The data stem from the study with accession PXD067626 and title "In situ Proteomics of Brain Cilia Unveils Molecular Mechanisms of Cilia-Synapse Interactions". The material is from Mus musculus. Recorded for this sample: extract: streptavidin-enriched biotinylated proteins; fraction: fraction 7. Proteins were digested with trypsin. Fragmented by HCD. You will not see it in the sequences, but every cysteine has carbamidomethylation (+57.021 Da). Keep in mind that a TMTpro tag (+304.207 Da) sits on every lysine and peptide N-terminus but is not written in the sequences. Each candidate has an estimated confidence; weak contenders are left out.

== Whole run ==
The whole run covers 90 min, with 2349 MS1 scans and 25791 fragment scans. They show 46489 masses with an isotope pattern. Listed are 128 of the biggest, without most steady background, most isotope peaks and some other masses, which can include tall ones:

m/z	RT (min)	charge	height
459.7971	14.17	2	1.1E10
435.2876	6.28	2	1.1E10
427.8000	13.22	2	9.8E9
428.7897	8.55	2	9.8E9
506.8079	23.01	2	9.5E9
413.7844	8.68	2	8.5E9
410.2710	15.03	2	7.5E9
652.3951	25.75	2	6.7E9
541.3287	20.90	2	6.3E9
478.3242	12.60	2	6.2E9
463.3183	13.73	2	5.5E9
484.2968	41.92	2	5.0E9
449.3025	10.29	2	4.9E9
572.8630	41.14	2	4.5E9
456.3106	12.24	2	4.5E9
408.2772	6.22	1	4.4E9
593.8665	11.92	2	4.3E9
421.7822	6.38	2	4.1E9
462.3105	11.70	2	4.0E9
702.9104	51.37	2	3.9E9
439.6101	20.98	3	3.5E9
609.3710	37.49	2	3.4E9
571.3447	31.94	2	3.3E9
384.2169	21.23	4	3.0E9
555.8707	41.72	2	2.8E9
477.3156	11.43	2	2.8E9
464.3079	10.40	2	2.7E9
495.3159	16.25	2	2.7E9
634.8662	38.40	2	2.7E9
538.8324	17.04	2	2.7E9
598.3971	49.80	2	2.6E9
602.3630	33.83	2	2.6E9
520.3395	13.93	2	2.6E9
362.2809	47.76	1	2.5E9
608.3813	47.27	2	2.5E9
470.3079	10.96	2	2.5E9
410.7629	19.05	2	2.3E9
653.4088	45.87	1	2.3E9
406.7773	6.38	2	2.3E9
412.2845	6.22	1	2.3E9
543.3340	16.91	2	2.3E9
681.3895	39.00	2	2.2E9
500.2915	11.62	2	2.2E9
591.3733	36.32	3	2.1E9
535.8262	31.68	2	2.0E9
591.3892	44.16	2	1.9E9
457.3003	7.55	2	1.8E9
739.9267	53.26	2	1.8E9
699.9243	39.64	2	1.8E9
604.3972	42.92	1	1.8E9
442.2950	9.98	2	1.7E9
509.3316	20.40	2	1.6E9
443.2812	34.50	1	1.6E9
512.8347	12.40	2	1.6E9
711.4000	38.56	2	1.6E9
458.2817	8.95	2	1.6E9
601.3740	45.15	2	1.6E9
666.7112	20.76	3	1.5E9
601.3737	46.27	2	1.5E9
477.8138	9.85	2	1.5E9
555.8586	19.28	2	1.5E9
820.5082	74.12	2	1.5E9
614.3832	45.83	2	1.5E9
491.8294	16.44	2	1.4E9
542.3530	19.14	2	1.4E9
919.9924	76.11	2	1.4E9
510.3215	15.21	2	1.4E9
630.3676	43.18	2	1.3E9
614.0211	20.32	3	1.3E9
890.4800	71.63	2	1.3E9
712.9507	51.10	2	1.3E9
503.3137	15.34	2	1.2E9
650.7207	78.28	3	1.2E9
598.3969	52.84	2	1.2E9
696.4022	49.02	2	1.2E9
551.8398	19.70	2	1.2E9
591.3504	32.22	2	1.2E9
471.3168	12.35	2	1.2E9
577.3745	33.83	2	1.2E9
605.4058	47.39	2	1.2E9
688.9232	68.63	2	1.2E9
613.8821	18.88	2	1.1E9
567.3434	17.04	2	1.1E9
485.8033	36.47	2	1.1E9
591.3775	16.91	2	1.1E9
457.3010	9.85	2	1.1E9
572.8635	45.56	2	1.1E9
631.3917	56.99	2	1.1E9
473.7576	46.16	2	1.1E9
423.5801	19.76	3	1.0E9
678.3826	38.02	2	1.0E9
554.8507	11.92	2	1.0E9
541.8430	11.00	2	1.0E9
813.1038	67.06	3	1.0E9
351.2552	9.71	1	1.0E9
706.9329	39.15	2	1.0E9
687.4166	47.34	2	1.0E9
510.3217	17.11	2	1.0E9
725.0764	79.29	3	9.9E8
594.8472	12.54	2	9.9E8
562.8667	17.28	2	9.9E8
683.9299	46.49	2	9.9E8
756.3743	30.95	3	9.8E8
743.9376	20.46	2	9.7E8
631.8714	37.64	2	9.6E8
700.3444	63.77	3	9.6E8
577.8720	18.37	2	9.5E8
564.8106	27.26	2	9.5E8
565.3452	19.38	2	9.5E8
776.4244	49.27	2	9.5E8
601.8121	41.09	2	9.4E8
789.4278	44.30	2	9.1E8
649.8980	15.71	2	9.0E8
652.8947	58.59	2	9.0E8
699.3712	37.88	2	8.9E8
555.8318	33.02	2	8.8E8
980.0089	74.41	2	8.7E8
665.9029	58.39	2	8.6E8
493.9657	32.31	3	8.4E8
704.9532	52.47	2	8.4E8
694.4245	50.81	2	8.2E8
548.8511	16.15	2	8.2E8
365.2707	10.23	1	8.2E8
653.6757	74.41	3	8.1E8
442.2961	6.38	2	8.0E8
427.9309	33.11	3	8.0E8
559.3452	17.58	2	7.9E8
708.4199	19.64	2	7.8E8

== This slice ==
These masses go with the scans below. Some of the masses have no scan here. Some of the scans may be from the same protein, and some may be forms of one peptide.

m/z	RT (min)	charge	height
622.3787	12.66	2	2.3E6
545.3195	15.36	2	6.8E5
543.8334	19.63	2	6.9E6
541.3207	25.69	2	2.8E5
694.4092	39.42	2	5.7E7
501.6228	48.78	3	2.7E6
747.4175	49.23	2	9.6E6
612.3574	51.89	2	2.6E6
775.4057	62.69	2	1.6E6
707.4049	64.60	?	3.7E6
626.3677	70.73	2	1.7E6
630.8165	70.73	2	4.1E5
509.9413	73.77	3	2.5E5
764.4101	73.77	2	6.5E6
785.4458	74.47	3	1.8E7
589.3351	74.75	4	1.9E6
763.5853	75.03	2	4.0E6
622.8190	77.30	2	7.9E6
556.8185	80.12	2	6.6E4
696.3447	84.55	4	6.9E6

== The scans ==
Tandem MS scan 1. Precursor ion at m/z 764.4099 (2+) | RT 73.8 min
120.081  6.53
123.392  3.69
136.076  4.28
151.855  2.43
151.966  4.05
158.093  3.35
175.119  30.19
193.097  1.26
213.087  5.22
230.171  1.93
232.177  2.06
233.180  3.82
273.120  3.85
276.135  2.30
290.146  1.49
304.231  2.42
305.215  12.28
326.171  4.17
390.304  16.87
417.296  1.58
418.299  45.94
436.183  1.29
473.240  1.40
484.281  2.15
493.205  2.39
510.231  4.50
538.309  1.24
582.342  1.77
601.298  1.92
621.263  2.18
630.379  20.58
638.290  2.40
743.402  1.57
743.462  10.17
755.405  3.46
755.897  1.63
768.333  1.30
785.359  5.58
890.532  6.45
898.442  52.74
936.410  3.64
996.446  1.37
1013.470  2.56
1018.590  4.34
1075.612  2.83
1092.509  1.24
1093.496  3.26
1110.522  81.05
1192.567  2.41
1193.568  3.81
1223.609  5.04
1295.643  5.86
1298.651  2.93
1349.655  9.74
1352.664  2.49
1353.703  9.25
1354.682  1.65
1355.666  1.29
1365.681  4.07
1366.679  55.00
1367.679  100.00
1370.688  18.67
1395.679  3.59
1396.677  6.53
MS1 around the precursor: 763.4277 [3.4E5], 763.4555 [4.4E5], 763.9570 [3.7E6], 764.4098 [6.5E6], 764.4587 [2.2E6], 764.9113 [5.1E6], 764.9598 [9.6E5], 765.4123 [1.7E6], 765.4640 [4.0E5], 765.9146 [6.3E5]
Interpretation: LPDIFQGYDR 99%
From: Protein FAM91A1 (Fam91a1, Q3UVG3)
Ions assigned:
- 175.119: y1
- 290.146: y2
- 510.231: y4
- 638.290: y5
- 785.359: y6
- 898.442: y7
- 1013.470: y8
- 1110.522: y9
- 418.299: b1
- 630.379: b3
- 743.462: b4
- 890.532: b5
- 1018.590: b6
- 1075.612: b7
- 1353.703: b9
- 158.093: y1-NH3
- 273.120: y2-NH3
- 436.183: y3-NH3
- 493.205: y4-NH3
- 621.263: y5-NH3
- 768.333: y6-NH3
- 996.446: y8-NH3
- 1092.509: y9-H2O
- 1093.496: y9-NH3
- 390.304: a1
- 755.405: precursor-H2O++
- 755.897: precursor-NH3++
- 213.087: internal PD
- 276.135: internal FQ
- 326.171: internal PDI
- 473.240: internal PDIF
- 601.298: internal PDIFQ
- 120.081: immonium F
- 136.076: immonium Y
- 305.215: cleaved tag

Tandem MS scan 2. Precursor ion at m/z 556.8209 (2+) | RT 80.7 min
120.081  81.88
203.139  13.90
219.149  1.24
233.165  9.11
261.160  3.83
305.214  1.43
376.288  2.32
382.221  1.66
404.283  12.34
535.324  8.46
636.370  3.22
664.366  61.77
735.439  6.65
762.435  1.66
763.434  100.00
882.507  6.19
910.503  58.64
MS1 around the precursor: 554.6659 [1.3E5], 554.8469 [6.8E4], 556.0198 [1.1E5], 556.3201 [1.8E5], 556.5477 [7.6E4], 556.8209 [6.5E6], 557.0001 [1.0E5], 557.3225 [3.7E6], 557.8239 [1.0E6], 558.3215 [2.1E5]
Interpretation: VMEVFLA 98%
From: GPI-anchor transamidase component PIGS (Pigs, Q6PD26)
Ions assigned:
- 203.139: y2
- 404.283: b1
- 535.324: b2
- 664.366: b3
- 763.434: b4
- 910.503: b5
- 376.288: a1
- 636.370: a3
- 735.439: a4
- 882.507: a5
- 233.165: internal FL-CO
- 261.160: internal FL
- 120.081: immonium F
- 305.214: cleaved tag

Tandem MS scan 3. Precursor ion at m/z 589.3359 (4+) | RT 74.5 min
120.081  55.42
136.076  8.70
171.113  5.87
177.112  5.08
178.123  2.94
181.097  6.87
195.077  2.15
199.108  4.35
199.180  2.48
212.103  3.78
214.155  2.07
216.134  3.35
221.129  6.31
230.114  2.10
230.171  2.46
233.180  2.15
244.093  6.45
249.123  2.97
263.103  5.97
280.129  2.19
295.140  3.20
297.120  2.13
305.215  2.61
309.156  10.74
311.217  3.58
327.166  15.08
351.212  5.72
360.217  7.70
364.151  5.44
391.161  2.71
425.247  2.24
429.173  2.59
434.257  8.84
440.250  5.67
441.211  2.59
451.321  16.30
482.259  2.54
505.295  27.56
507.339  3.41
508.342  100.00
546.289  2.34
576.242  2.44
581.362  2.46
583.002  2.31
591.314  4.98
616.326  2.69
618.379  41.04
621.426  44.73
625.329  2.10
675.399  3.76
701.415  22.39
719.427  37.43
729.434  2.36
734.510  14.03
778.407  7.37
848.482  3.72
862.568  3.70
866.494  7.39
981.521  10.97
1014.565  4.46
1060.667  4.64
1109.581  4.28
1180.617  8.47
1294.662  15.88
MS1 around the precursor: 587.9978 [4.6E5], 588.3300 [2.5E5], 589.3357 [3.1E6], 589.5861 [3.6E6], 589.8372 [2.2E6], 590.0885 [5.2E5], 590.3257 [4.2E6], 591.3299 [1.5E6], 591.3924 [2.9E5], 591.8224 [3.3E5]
Interpretation: EALTFDQANPTQILGK 99%
From: Phospholipase A-2-activating protein (Plaa, P27612)
Ions assigned:
- 451.321: y1
- 508.342: y2
- 621.426: y3
- 311.217: y3++
- 734.510: y4
- 862.568: y5
- 1060.667: y7
- 434.257: b1
- 505.295: b2
- 618.379: b3
- 719.427: b4
- 866.494: b5
- 981.521: b6
- 1109.581: b7
- 1180.617: b8
- 1294.662: b9
- 701.415: b4-H2O
- 848.482: b5-H2O
- 171.113: internal LG
- 181.097: internal PT-H2O
- 199.108: internal PT
- 212.103: internal NP
- 221.129: internal TF-CO
- 230.114: internal TQ
- 244.093: internal DQ
- 249.123: internal TF
- 263.103: internal FD
- 309.156: internal PTQ-H2O
- 327.166: internal PTQ
- 364.151: internal TFD
- 391.161: internal FDQ
- 429.173: internal DQAN
- 440.250: internal PTQI
- 441.211: internal NPTQ
- 120.081: immonium F
- 305.215: cleaved tag

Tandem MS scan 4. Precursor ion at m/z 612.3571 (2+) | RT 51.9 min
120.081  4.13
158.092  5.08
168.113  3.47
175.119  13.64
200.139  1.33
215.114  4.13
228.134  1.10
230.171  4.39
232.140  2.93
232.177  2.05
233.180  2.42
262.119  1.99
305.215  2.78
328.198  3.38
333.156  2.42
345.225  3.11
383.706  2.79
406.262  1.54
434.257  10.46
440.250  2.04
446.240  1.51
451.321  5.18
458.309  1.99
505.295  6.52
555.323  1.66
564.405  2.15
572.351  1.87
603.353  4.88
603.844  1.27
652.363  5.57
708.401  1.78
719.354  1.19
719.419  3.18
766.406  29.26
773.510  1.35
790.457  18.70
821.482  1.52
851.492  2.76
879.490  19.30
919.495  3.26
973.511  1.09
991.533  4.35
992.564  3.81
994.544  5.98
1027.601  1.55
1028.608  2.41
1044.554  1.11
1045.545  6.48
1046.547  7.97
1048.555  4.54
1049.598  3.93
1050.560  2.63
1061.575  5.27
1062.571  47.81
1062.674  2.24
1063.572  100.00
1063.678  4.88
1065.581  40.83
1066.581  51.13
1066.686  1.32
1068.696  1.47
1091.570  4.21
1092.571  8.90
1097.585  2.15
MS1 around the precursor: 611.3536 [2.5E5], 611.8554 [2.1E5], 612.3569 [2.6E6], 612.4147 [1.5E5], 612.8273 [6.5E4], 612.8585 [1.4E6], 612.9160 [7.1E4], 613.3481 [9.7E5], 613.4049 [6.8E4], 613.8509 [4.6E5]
Interpretation: EAFNIIGR 99%
From: GPI-anchor transamidase component PIGS (Pigs, Q6PD26)
Ions assigned:
- 175.119: y1
- 232.140: y2
- 345.225: y3
- 458.309: y4
- 572.351: y5
- 719.419: y6
- 790.457: y7
- 434.257: b1
- 505.295: b2
- 652.363: b3
- 766.406: b4
- 879.490: b5
- 1049.598: b7
- 158.092: y1-NH3
- 215.114: y2-NH3
- 328.198: y3-NH3
- 555.323: y5-NH3
- 406.262: a1
- 851.492: a5
- 603.353: precursor-H2O++
- 603.844: precursor-NH3++
- 333.156: internal AFN
- 446.240: internal AFNI
- 120.081: immonium F
- 305.215: cleaved tag

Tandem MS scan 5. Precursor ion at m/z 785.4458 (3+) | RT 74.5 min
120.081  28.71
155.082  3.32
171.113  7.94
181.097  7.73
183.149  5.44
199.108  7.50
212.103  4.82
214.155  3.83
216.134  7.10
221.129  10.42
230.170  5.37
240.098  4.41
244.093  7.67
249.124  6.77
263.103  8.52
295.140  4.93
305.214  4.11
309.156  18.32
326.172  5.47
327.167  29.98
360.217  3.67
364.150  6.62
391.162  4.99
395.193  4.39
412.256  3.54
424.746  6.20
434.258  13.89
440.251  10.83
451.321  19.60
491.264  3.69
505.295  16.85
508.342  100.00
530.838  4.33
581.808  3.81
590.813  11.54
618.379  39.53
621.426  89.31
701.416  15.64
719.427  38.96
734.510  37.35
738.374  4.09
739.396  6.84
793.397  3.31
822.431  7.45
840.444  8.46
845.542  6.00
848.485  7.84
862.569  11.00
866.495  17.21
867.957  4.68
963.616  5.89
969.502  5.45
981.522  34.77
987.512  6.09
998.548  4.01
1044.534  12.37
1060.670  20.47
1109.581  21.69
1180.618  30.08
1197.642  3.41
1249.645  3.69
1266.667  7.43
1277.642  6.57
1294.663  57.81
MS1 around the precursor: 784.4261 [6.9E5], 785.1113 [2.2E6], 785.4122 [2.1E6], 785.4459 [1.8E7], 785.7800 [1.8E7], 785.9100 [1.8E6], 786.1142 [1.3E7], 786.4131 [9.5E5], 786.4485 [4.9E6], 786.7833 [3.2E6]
The same neutral mass as scan 3, at another charge and at about the same time. Recurring here: that scan's b8, b9, y1, y2, y3, y4, y5 and y7.
Interpretation: EALTFDQANPTQILGK 99%
From: Phospholipase A-2-activating protein (Plaa, P27612)
Ions assigned:
- 451.321: y1
- 508.342: y2
- 621.426: y3
- 734.510: y4
- 862.569: y5
- 963.616: y6
- 1060.670: y7
- 530.838: y7++
- 434.258: b1
- 505.295: b2
- 618.379: b3
- 719.427: b4
- 866.495: b5
- 981.522: b6
- 1109.581: b7
- 1180.618: b8
- 1294.663: b9
- 845.542: y5-NH3
- 701.416: b4-H2O
- 848.485: b5-H2O
- 1277.642: b9-NH3
- 1266.667: a9
- 171.113: internal LG
- 181.097: internal PT-H2O
- 199.108: internal PT
- 212.103: internal NP
- 221.129: internal TF-CO
- 244.093: internal DQ
- 249.124: internal TF
- 263.103: internal FD
- 309.156: internal PTQ-H2O
- 327.167: internal PTQ
- 364.150: internal TFD
- 391.162: internal FDQ
- 412.256: internal QILG
- 440.251: internal PTQI
- 120.081: immonium F
- 305.214: cleaved tag

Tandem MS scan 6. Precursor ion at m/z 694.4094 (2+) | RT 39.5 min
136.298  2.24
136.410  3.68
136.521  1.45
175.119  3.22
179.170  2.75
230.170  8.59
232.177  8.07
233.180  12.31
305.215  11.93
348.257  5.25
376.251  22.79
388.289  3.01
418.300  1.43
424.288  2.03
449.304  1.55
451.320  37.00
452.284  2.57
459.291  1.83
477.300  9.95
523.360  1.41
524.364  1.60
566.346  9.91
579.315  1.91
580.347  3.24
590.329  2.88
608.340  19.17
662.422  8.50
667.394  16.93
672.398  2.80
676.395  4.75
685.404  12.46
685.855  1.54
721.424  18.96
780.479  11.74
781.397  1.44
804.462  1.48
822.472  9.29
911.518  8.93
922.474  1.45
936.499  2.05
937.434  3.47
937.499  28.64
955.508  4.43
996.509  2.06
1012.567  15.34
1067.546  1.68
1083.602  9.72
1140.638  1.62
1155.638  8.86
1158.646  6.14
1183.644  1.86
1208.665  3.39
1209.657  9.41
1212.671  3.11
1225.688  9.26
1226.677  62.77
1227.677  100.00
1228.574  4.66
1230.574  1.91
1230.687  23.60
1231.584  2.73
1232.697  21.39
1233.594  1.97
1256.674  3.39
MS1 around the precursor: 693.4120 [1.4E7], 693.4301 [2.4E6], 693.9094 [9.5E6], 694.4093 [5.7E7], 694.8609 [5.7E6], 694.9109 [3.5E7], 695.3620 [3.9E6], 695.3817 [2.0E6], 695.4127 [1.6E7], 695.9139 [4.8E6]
Interpretation: ATMLTDK 99%
From: Ral GTPase-activating protein subunit alpha-1 (Ralgapa1, Q6GYP7)
Ions assigned:
- 451.320: y1
- 566.346: y2
- 667.394: y3
- 780.479: y4
- 911.518: y5
- 1012.567: y6
- 376.251: b1
- 477.300: b2
- 608.340: b3
- 721.424: b4
- 822.472: b5
- 937.499: b6
- 459.291: b2-H2O
- 590.329: b3-H2O
- 804.462: b5-H2O
- 348.257: a1
- 449.304: a2
- 580.347: a3
- 685.404: precursor-H2O++
- 305.215: cleaved tag

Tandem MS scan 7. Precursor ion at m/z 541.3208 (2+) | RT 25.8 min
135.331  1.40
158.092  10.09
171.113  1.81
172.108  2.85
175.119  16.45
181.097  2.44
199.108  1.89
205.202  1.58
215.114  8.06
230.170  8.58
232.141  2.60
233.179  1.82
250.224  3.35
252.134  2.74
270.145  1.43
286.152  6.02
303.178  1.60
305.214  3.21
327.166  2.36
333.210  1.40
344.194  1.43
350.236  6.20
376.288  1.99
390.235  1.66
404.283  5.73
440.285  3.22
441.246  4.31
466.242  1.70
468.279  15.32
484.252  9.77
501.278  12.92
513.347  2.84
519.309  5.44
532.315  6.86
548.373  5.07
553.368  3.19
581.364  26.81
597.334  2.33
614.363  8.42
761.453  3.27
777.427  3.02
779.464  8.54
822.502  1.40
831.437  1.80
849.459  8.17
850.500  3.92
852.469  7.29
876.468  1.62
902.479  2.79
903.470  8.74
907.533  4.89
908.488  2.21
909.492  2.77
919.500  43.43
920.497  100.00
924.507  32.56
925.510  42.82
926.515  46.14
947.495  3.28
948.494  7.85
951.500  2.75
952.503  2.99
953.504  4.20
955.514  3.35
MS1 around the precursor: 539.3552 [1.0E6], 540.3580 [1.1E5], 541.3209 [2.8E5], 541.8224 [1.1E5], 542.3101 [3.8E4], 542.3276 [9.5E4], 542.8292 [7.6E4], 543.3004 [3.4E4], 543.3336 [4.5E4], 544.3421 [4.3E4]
Interpretation: YLPTAGR 98%
From: Synaptotagmin-3 (Syt3, O35681) (or a close relative)
Ions assigned:
- 175.119: y1
- 232.141: y2
- 303.178: y3
- 501.278: y5
- 614.363: y6
- 468.279: b1
- 581.364: b2
- 779.464: b4
- 850.500: b5
- 158.092: y1-NH3
- 215.114: y2-NH3
- 286.152: y3-NH3
- 484.252: y5-NH3
- 597.334: y6-NH3
- 761.453: b4-H2O
- 440.285: a1
- 553.368: a2
- 822.502: a5
- 532.315: precursor-H2O++
- 252.134: internal PTA-H2O
- 270.145: internal PTA
- 327.166: internal PTAG
- 305.214: cleaved tag

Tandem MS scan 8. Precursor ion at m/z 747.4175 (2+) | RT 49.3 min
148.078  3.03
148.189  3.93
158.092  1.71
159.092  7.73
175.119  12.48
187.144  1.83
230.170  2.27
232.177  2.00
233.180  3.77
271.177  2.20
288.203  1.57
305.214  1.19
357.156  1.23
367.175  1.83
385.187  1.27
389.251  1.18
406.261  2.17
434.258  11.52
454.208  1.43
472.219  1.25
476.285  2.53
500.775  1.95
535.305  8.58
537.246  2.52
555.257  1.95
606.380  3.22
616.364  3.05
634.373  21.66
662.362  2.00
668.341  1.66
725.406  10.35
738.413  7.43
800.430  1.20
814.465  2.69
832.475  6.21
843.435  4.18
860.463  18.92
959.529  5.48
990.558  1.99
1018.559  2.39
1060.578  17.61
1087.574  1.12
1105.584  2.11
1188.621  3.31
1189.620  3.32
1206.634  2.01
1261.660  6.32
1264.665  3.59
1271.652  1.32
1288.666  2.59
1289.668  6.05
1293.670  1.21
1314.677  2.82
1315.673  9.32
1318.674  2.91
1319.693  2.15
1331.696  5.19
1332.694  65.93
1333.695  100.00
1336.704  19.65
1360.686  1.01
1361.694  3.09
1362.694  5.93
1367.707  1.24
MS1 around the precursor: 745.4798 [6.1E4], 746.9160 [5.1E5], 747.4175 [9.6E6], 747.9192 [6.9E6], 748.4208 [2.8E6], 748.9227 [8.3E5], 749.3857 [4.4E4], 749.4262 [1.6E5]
Interpretation: ETVPTWSTIR 99%
From: Ral GTPase-activating protein subunit alpha-1 (Ralgapa1, Q6GYP7)
Ions assigned:
- 175.119: y1
- 288.203: y2
- 389.251: y3
- 476.285: y4
- 662.362: y5
- 860.463: y7
- 959.529: y8
- 1060.578: y9
- 434.258: b1
- 535.305: b2
- 634.373: b3
- 832.475: b5
- 1018.559: b6
- 1105.584: b7
- 1206.634: b8
- 158.092: y1-NH3
- 271.177: y2-NH3
- 843.435: y7-NH3
- 616.364: b3-H2O
- 814.465: b5-H2O
- 1087.574: b7-H2O
- 1188.621: b8-H2O
- 406.261: a1
- 606.380: a3
- 990.558: a6
- 738.413: precursor-H2O++
- 367.175: internal PTW-H2O
- 385.187: internal PTW
- 472.219: internal PTWS
- 159.092: immonium W
- 305.214: cleaved tag
- 1189.620: b8-H2O isotope

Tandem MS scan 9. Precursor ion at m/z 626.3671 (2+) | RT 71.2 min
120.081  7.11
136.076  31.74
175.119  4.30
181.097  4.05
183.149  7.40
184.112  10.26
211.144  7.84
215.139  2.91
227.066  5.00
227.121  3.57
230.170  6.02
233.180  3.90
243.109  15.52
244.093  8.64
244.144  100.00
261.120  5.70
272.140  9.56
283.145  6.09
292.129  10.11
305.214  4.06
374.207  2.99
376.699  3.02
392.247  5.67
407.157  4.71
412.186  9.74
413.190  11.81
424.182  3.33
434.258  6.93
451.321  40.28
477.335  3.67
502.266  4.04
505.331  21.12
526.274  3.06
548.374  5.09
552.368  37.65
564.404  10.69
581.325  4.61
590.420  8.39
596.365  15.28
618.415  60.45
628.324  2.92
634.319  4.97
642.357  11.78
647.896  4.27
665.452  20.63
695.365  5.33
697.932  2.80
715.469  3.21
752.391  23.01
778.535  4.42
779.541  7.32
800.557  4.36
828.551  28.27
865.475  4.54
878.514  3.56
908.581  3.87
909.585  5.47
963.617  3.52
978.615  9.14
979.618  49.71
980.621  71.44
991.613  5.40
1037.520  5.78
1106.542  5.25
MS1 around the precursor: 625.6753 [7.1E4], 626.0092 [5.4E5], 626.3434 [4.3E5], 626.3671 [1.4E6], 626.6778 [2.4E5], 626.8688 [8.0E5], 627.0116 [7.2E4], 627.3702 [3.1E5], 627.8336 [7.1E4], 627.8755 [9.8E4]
Interpretation: SLIPLYQN 98%
From: Ral GTPase-activating protein subunit alpha-1 (Ralgapa1, Q6GYP7)
Ions assigned:
- 261.120: y2
- 424.182: y3
- 634.319: y5
- 392.247: b1
- 505.331: b2
- 618.415: b3
- 715.469: b4
- 828.551: b5
- 991.613: b6
- 243.109: y2-H2O
- 244.093: y2-NH3
- 407.157: y3-NH3
- 477.335: a2
- 590.420: a3
- 800.557: a5
- 963.617: a6
- 374.207: internal PLY
- 502.266: internal PLYQ
- 136.076: immonium Y
- 305.214: cleaved tag

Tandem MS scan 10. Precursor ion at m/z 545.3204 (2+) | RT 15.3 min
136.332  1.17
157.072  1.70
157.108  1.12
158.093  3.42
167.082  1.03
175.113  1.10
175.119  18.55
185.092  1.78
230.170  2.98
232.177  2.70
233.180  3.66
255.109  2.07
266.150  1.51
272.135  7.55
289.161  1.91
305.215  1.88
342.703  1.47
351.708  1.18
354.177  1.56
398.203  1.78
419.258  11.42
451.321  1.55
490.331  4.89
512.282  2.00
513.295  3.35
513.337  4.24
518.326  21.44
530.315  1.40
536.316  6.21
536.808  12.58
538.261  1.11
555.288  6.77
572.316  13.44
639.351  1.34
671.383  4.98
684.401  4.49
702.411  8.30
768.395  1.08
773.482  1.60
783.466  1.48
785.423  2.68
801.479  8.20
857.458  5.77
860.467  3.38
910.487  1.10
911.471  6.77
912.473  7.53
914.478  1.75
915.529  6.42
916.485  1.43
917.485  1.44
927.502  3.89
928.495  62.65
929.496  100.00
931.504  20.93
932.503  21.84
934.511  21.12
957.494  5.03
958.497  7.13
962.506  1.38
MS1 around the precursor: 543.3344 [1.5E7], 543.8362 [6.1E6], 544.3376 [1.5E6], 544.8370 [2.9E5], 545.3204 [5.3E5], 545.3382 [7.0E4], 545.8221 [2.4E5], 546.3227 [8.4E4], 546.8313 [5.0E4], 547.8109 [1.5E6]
Interpretation: NVPSVNR 90%
From: Protein FAM91A1 (Fam91a1, Q3UVG3)
Ions assigned:
- 175.119: y1
- 289.161: y2
- 572.316: y5
- 671.383: y6
- 419.258: b1
- 518.326: b2
- 702.411: b4
- 801.479: b5
- 915.529: b6
- 157.108: y1-H2O
- 158.093: y1-NH3
- 272.135: y2-NH3
- 555.288: y5-NH3
- 684.401: b4-H2O
- 783.466: b5-H2O
- 490.331: a2
- 773.482: a5
- 536.316: precursor-H2O++
- 536.808: precursor-NH3++
- 398.203: internal PSVN
- 305.215: cleaved tag

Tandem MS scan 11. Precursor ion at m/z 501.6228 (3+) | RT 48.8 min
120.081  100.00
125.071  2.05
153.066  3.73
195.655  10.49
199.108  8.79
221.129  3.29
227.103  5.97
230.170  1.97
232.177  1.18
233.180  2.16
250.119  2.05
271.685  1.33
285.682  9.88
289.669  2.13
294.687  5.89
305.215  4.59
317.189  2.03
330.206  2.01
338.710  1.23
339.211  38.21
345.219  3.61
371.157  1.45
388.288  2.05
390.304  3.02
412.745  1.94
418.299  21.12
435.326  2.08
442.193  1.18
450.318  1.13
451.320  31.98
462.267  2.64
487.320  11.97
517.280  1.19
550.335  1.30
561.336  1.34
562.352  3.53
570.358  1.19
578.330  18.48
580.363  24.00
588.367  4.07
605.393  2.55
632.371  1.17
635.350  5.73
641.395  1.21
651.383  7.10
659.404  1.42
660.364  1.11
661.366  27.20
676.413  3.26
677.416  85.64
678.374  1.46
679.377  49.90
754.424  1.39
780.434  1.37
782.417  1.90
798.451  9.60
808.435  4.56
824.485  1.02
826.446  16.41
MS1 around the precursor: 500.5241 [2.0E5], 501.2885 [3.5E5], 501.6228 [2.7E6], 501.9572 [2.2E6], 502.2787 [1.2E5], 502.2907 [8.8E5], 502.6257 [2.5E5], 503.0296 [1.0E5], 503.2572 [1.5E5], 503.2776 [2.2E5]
Interpretation: ICTFPEK 99%
From: Protein FAM91A1 (Fam91a1, Q3UVG3)
Ions assigned:
- 451.320: y1
- 580.363: y2
- 677.416: y3
- 339.211: y3++
- 824.485: y4
- 412.745: y4++
- 418.299: b1
- 578.330: b2
- 679.377: b3
- 826.446: b4
- 562.352: y2-H2O
- 659.404: y3-H2O
- 330.206: y3-H2O++
- 661.366: b3-H2O
- 808.435: b4-H2O
- 390.304: a1
- 550.335: a2
- 651.383: a3
- 798.451: a4
- 199.108: internal PE-CO
- 227.103: internal PE
- 120.081: immonium F
- 305.215: cleaved tag

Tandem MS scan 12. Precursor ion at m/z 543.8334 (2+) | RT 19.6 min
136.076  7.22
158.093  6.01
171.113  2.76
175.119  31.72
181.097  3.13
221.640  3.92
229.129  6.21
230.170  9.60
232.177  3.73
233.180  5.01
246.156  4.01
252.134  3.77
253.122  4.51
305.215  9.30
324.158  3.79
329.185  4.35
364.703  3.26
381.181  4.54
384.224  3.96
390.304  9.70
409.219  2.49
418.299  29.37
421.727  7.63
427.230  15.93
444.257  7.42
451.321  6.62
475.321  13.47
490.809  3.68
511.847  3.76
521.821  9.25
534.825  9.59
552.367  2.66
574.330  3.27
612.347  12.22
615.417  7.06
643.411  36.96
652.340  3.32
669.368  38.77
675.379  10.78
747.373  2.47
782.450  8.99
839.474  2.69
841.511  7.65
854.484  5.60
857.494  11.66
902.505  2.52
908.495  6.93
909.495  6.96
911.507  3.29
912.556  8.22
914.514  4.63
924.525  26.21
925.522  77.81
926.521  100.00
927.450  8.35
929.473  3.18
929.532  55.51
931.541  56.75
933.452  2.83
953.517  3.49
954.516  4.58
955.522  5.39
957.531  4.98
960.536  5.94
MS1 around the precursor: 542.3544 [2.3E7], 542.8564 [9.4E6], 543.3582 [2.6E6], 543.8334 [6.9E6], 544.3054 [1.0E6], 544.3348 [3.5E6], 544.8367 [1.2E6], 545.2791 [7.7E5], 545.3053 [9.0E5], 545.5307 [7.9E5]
Interpretation: LGPAPTAR 95%
From: Potassium/sodium hyperpolarization-activated cyclic nucleotide-gated channel 2 (Hcn2, O88703)
Ions assigned:
- 175.119: y1
- 246.156: y2
- 444.257: y4
- 612.347: y6
- 669.368: y7
- 418.299: b1
- 475.321: b2
- 643.411: b4
- 841.511: b6
- 912.556: b7
- 158.093: y1-NH3
- 229.129: y2-NH3
- 427.230: y4-NH3
- 652.340: y7-NH3
- 390.304: a1
- 615.417: a4
- 534.825: precursor-H2O++
- 305.215: cleaved tag

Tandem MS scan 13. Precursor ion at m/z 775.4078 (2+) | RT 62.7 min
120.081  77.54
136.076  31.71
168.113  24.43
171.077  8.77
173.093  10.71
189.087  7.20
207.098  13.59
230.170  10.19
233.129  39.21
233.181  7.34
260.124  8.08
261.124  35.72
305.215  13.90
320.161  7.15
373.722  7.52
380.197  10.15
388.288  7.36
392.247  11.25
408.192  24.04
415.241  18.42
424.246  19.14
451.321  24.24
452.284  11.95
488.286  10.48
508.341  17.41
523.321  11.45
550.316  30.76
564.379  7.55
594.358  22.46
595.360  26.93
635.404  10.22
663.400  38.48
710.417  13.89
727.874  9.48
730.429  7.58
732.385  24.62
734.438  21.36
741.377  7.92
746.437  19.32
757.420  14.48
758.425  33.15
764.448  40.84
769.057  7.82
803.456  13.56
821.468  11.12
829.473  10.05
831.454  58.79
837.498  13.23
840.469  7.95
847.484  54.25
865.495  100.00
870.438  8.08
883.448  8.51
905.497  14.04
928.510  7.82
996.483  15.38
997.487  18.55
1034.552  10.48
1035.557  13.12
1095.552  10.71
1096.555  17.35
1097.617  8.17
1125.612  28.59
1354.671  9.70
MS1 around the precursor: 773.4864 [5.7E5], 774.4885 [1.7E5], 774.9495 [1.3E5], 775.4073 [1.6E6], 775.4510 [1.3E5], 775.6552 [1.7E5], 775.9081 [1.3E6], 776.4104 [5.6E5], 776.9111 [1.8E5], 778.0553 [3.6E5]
Interpretation: STGLTTPYFATS 99%
From: Ral GTPase-activating protein subunit alpha-1 (Ralgapa1, Q6GYP7)
Ions assigned:
- 207.098: y2
- 392.247: b1
- 550.316: b3
- 663.400: b4
- 764.448: b5
- 865.495: b6
- 1125.612: b8
- 189.087: y2-H2O
- 260.124: y3-H2O
- 746.437: b5-H2O
- 847.484: b6-H2O
- 635.404: a4
- 837.498: a6
- 1097.617: a8
- 320.161: internal FAT
- 408.192: internal PYF
- 120.081: immonium F
- 136.076: immonium Y
- 305.215: cleaved tag

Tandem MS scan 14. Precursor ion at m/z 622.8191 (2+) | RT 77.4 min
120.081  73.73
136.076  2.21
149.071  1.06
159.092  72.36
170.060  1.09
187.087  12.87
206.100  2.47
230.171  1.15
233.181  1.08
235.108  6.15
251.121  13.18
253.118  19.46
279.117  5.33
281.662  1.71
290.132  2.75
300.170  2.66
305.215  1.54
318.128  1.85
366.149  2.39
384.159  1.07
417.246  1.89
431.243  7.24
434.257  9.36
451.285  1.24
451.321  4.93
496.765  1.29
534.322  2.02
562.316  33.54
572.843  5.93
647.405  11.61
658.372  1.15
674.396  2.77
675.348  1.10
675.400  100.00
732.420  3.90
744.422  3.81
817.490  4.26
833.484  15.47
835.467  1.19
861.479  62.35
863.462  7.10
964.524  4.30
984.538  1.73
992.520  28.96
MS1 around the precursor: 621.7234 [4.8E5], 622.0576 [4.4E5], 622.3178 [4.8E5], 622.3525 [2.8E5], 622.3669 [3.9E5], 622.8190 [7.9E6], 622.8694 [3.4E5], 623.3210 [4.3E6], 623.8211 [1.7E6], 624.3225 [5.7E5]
Interpretation: EQLWMFS 95%
From: Ral GTPase-activating protein subunit alpha-1 (Ralgapa1, Q6GYP7)
Ions assigned:
- 253.118: y2
- 384.159: y3
- 434.257: b1
- 562.316: b2
- 675.400: b3
- 861.479: b4
- 992.520: b5
- 235.108: y2-H2O
- 366.149: y3-H2O
- 658.372: b3-NH3
- 534.322: a2
- 647.405: a3
- 833.484: a4
- 964.524: a5
- 251.121: internal MF-CO
- 279.117: internal MF
- 290.132: internal WM-CO
- 300.170: internal LW
- 318.128: internal WM
- 120.081: immonium F
- 159.092: immonium W
- 305.215: cleaved tag

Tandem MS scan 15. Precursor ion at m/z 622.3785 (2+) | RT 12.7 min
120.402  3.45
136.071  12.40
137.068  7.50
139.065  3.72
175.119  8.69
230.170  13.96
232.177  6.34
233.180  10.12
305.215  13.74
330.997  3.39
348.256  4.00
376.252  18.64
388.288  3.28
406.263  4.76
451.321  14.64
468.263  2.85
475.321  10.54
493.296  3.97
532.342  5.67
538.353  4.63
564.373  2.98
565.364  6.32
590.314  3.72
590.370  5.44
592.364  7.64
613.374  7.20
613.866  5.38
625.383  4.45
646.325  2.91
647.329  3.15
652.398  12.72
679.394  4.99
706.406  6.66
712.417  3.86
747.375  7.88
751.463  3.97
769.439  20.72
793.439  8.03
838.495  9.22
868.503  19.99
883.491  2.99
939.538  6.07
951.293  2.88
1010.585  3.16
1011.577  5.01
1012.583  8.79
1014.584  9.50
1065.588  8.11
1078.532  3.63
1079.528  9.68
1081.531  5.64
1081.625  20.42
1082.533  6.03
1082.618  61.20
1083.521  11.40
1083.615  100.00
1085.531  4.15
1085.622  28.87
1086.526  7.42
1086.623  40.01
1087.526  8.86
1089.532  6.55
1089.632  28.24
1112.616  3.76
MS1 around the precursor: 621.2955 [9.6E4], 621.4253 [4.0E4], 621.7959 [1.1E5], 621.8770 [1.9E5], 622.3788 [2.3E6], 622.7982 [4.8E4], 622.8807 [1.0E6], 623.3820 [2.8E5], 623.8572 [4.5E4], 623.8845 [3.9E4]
Interpretation: AVGSSSK 99%
From: Symplekin (Sympk, Q80X82)
Ions assigned:
- 451.321: y1
- 538.353: y2
- 625.383: y3
- 712.417: y4
- 769.439: y5
- 868.503: y6
- 376.252: b1
- 475.321: b2
- 532.342: b3
- 706.406: b5
- 793.439: b6
- 348.256: a1
- 613.374: precursor-H2O++
- 613.866: precursor-NH3++
- 305.215: cleaved tag

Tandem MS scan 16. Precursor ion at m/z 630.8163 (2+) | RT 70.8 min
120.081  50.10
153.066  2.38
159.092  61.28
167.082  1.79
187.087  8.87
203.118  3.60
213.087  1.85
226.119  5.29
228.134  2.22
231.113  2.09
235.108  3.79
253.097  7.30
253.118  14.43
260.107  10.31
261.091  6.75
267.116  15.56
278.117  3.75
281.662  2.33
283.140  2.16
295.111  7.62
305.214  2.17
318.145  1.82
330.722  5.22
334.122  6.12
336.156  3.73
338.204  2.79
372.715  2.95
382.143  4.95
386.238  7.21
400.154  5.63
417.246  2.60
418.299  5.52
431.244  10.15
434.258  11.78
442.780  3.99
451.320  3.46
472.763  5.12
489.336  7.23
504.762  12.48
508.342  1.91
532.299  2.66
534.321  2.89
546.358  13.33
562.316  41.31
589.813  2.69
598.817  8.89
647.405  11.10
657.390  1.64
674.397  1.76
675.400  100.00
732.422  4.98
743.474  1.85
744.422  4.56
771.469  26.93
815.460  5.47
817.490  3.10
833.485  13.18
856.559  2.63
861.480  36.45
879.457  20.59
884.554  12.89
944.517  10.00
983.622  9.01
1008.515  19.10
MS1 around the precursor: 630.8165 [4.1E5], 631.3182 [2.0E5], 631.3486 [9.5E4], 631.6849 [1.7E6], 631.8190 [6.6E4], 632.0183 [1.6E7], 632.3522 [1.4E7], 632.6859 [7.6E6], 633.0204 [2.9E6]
Compared with scan 14, the neutral mass is about 15.99 Da heavier. Recurring here: scan 14's b1, b2, b3, b4 and y2. Moved by the same mass: scan 14's b5 to 1008.515, y3 to 400.154.
Interpretation: EQLWM[+15.9949]FS 98%
From: Ral GTPase-activating protein subunit alpha-1 (Ralgapa1, Q6GYP7)
Ions assigned:
- 253.118: y2
- 400.154: y3
- 434.258: b1
- 562.316: b2
- 675.400: b3
- 861.480: b4
- 1008.515: b5
- 235.108: y2-H2O
- 336.156: y3-CH4SO
- 382.143: y3-H2O
- 657.390: b3-H2O
- 944.517: b5-CH4SO
- 534.321: a2
- 647.405: a3
- 833.485: a4
- 598.817: precursor-CH4SO++
- 267.116: internal M[+15.9949]F-CO
- 295.111: internal M[+15.9949]F
- 334.122: internal WM[+15.9949]
- 120.081: immonium F
- 159.092: immonium W
- 305.214: cleaved tag

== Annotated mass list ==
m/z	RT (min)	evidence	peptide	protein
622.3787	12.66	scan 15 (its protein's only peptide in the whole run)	AVGSSSK	Sympk (rests on one peptide)
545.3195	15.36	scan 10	NVPSVNR	Fam91a1
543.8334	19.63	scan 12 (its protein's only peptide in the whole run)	LGPAPTAR	Hcn2 (rests on one peptide)
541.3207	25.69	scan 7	YLPTAGR	Syt3 (or a close relative)
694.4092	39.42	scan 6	ATMLTDK	Ralgapa1
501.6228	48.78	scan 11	ICTFPEK	Fam91a1
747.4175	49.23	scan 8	ETVPTWSTIR	Ralgapa1
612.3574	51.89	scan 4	EAFNIIGR	Pigs
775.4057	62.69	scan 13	STGLTTPYFATS	Ralgapa1
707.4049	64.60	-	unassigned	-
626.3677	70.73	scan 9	SLIPLYQN	Ralgapa1
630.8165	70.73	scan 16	EQLWM[+15.9949]FS	Ralgapa1
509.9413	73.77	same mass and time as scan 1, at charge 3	LPDIFQGYDR	Fam91a1
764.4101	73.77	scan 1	LPDIFQGYDR	Fam91a1
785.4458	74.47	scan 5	EALTFDQANPTQILGK	Plaa
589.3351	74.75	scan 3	EALTFDQANPTQILGK	Plaa
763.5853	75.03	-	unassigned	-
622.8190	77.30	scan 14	EQLWMFS	Ralgapa1
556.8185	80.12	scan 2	VMEVFLA	Pigs
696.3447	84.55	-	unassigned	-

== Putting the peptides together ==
- Scans 1, 10 and 11: 3 peptides of Protein FAM91A1 (Fam91a1, Q3UVG3). These scans cover residues 184-190, 313-319 and 560-569 of its 837 residues.
- Scans 2 and 4: 2 peptides of GPI-anchor transamidase component PIGS (Pigs, Q6PD26). These scans cover residues 177-184 and 385-391 of its 555 residues.
- Scans 6, 8, 9, 13, 14 and 16: 5 peptides of Ral GTPase-activating protein subunit alpha-1 (Ralgapa1, Q6GYP7). These scans cover residues 146-152, 1133-1139, 1665-1674, 1862-1873 and 1984-1991 of its 2035 residues.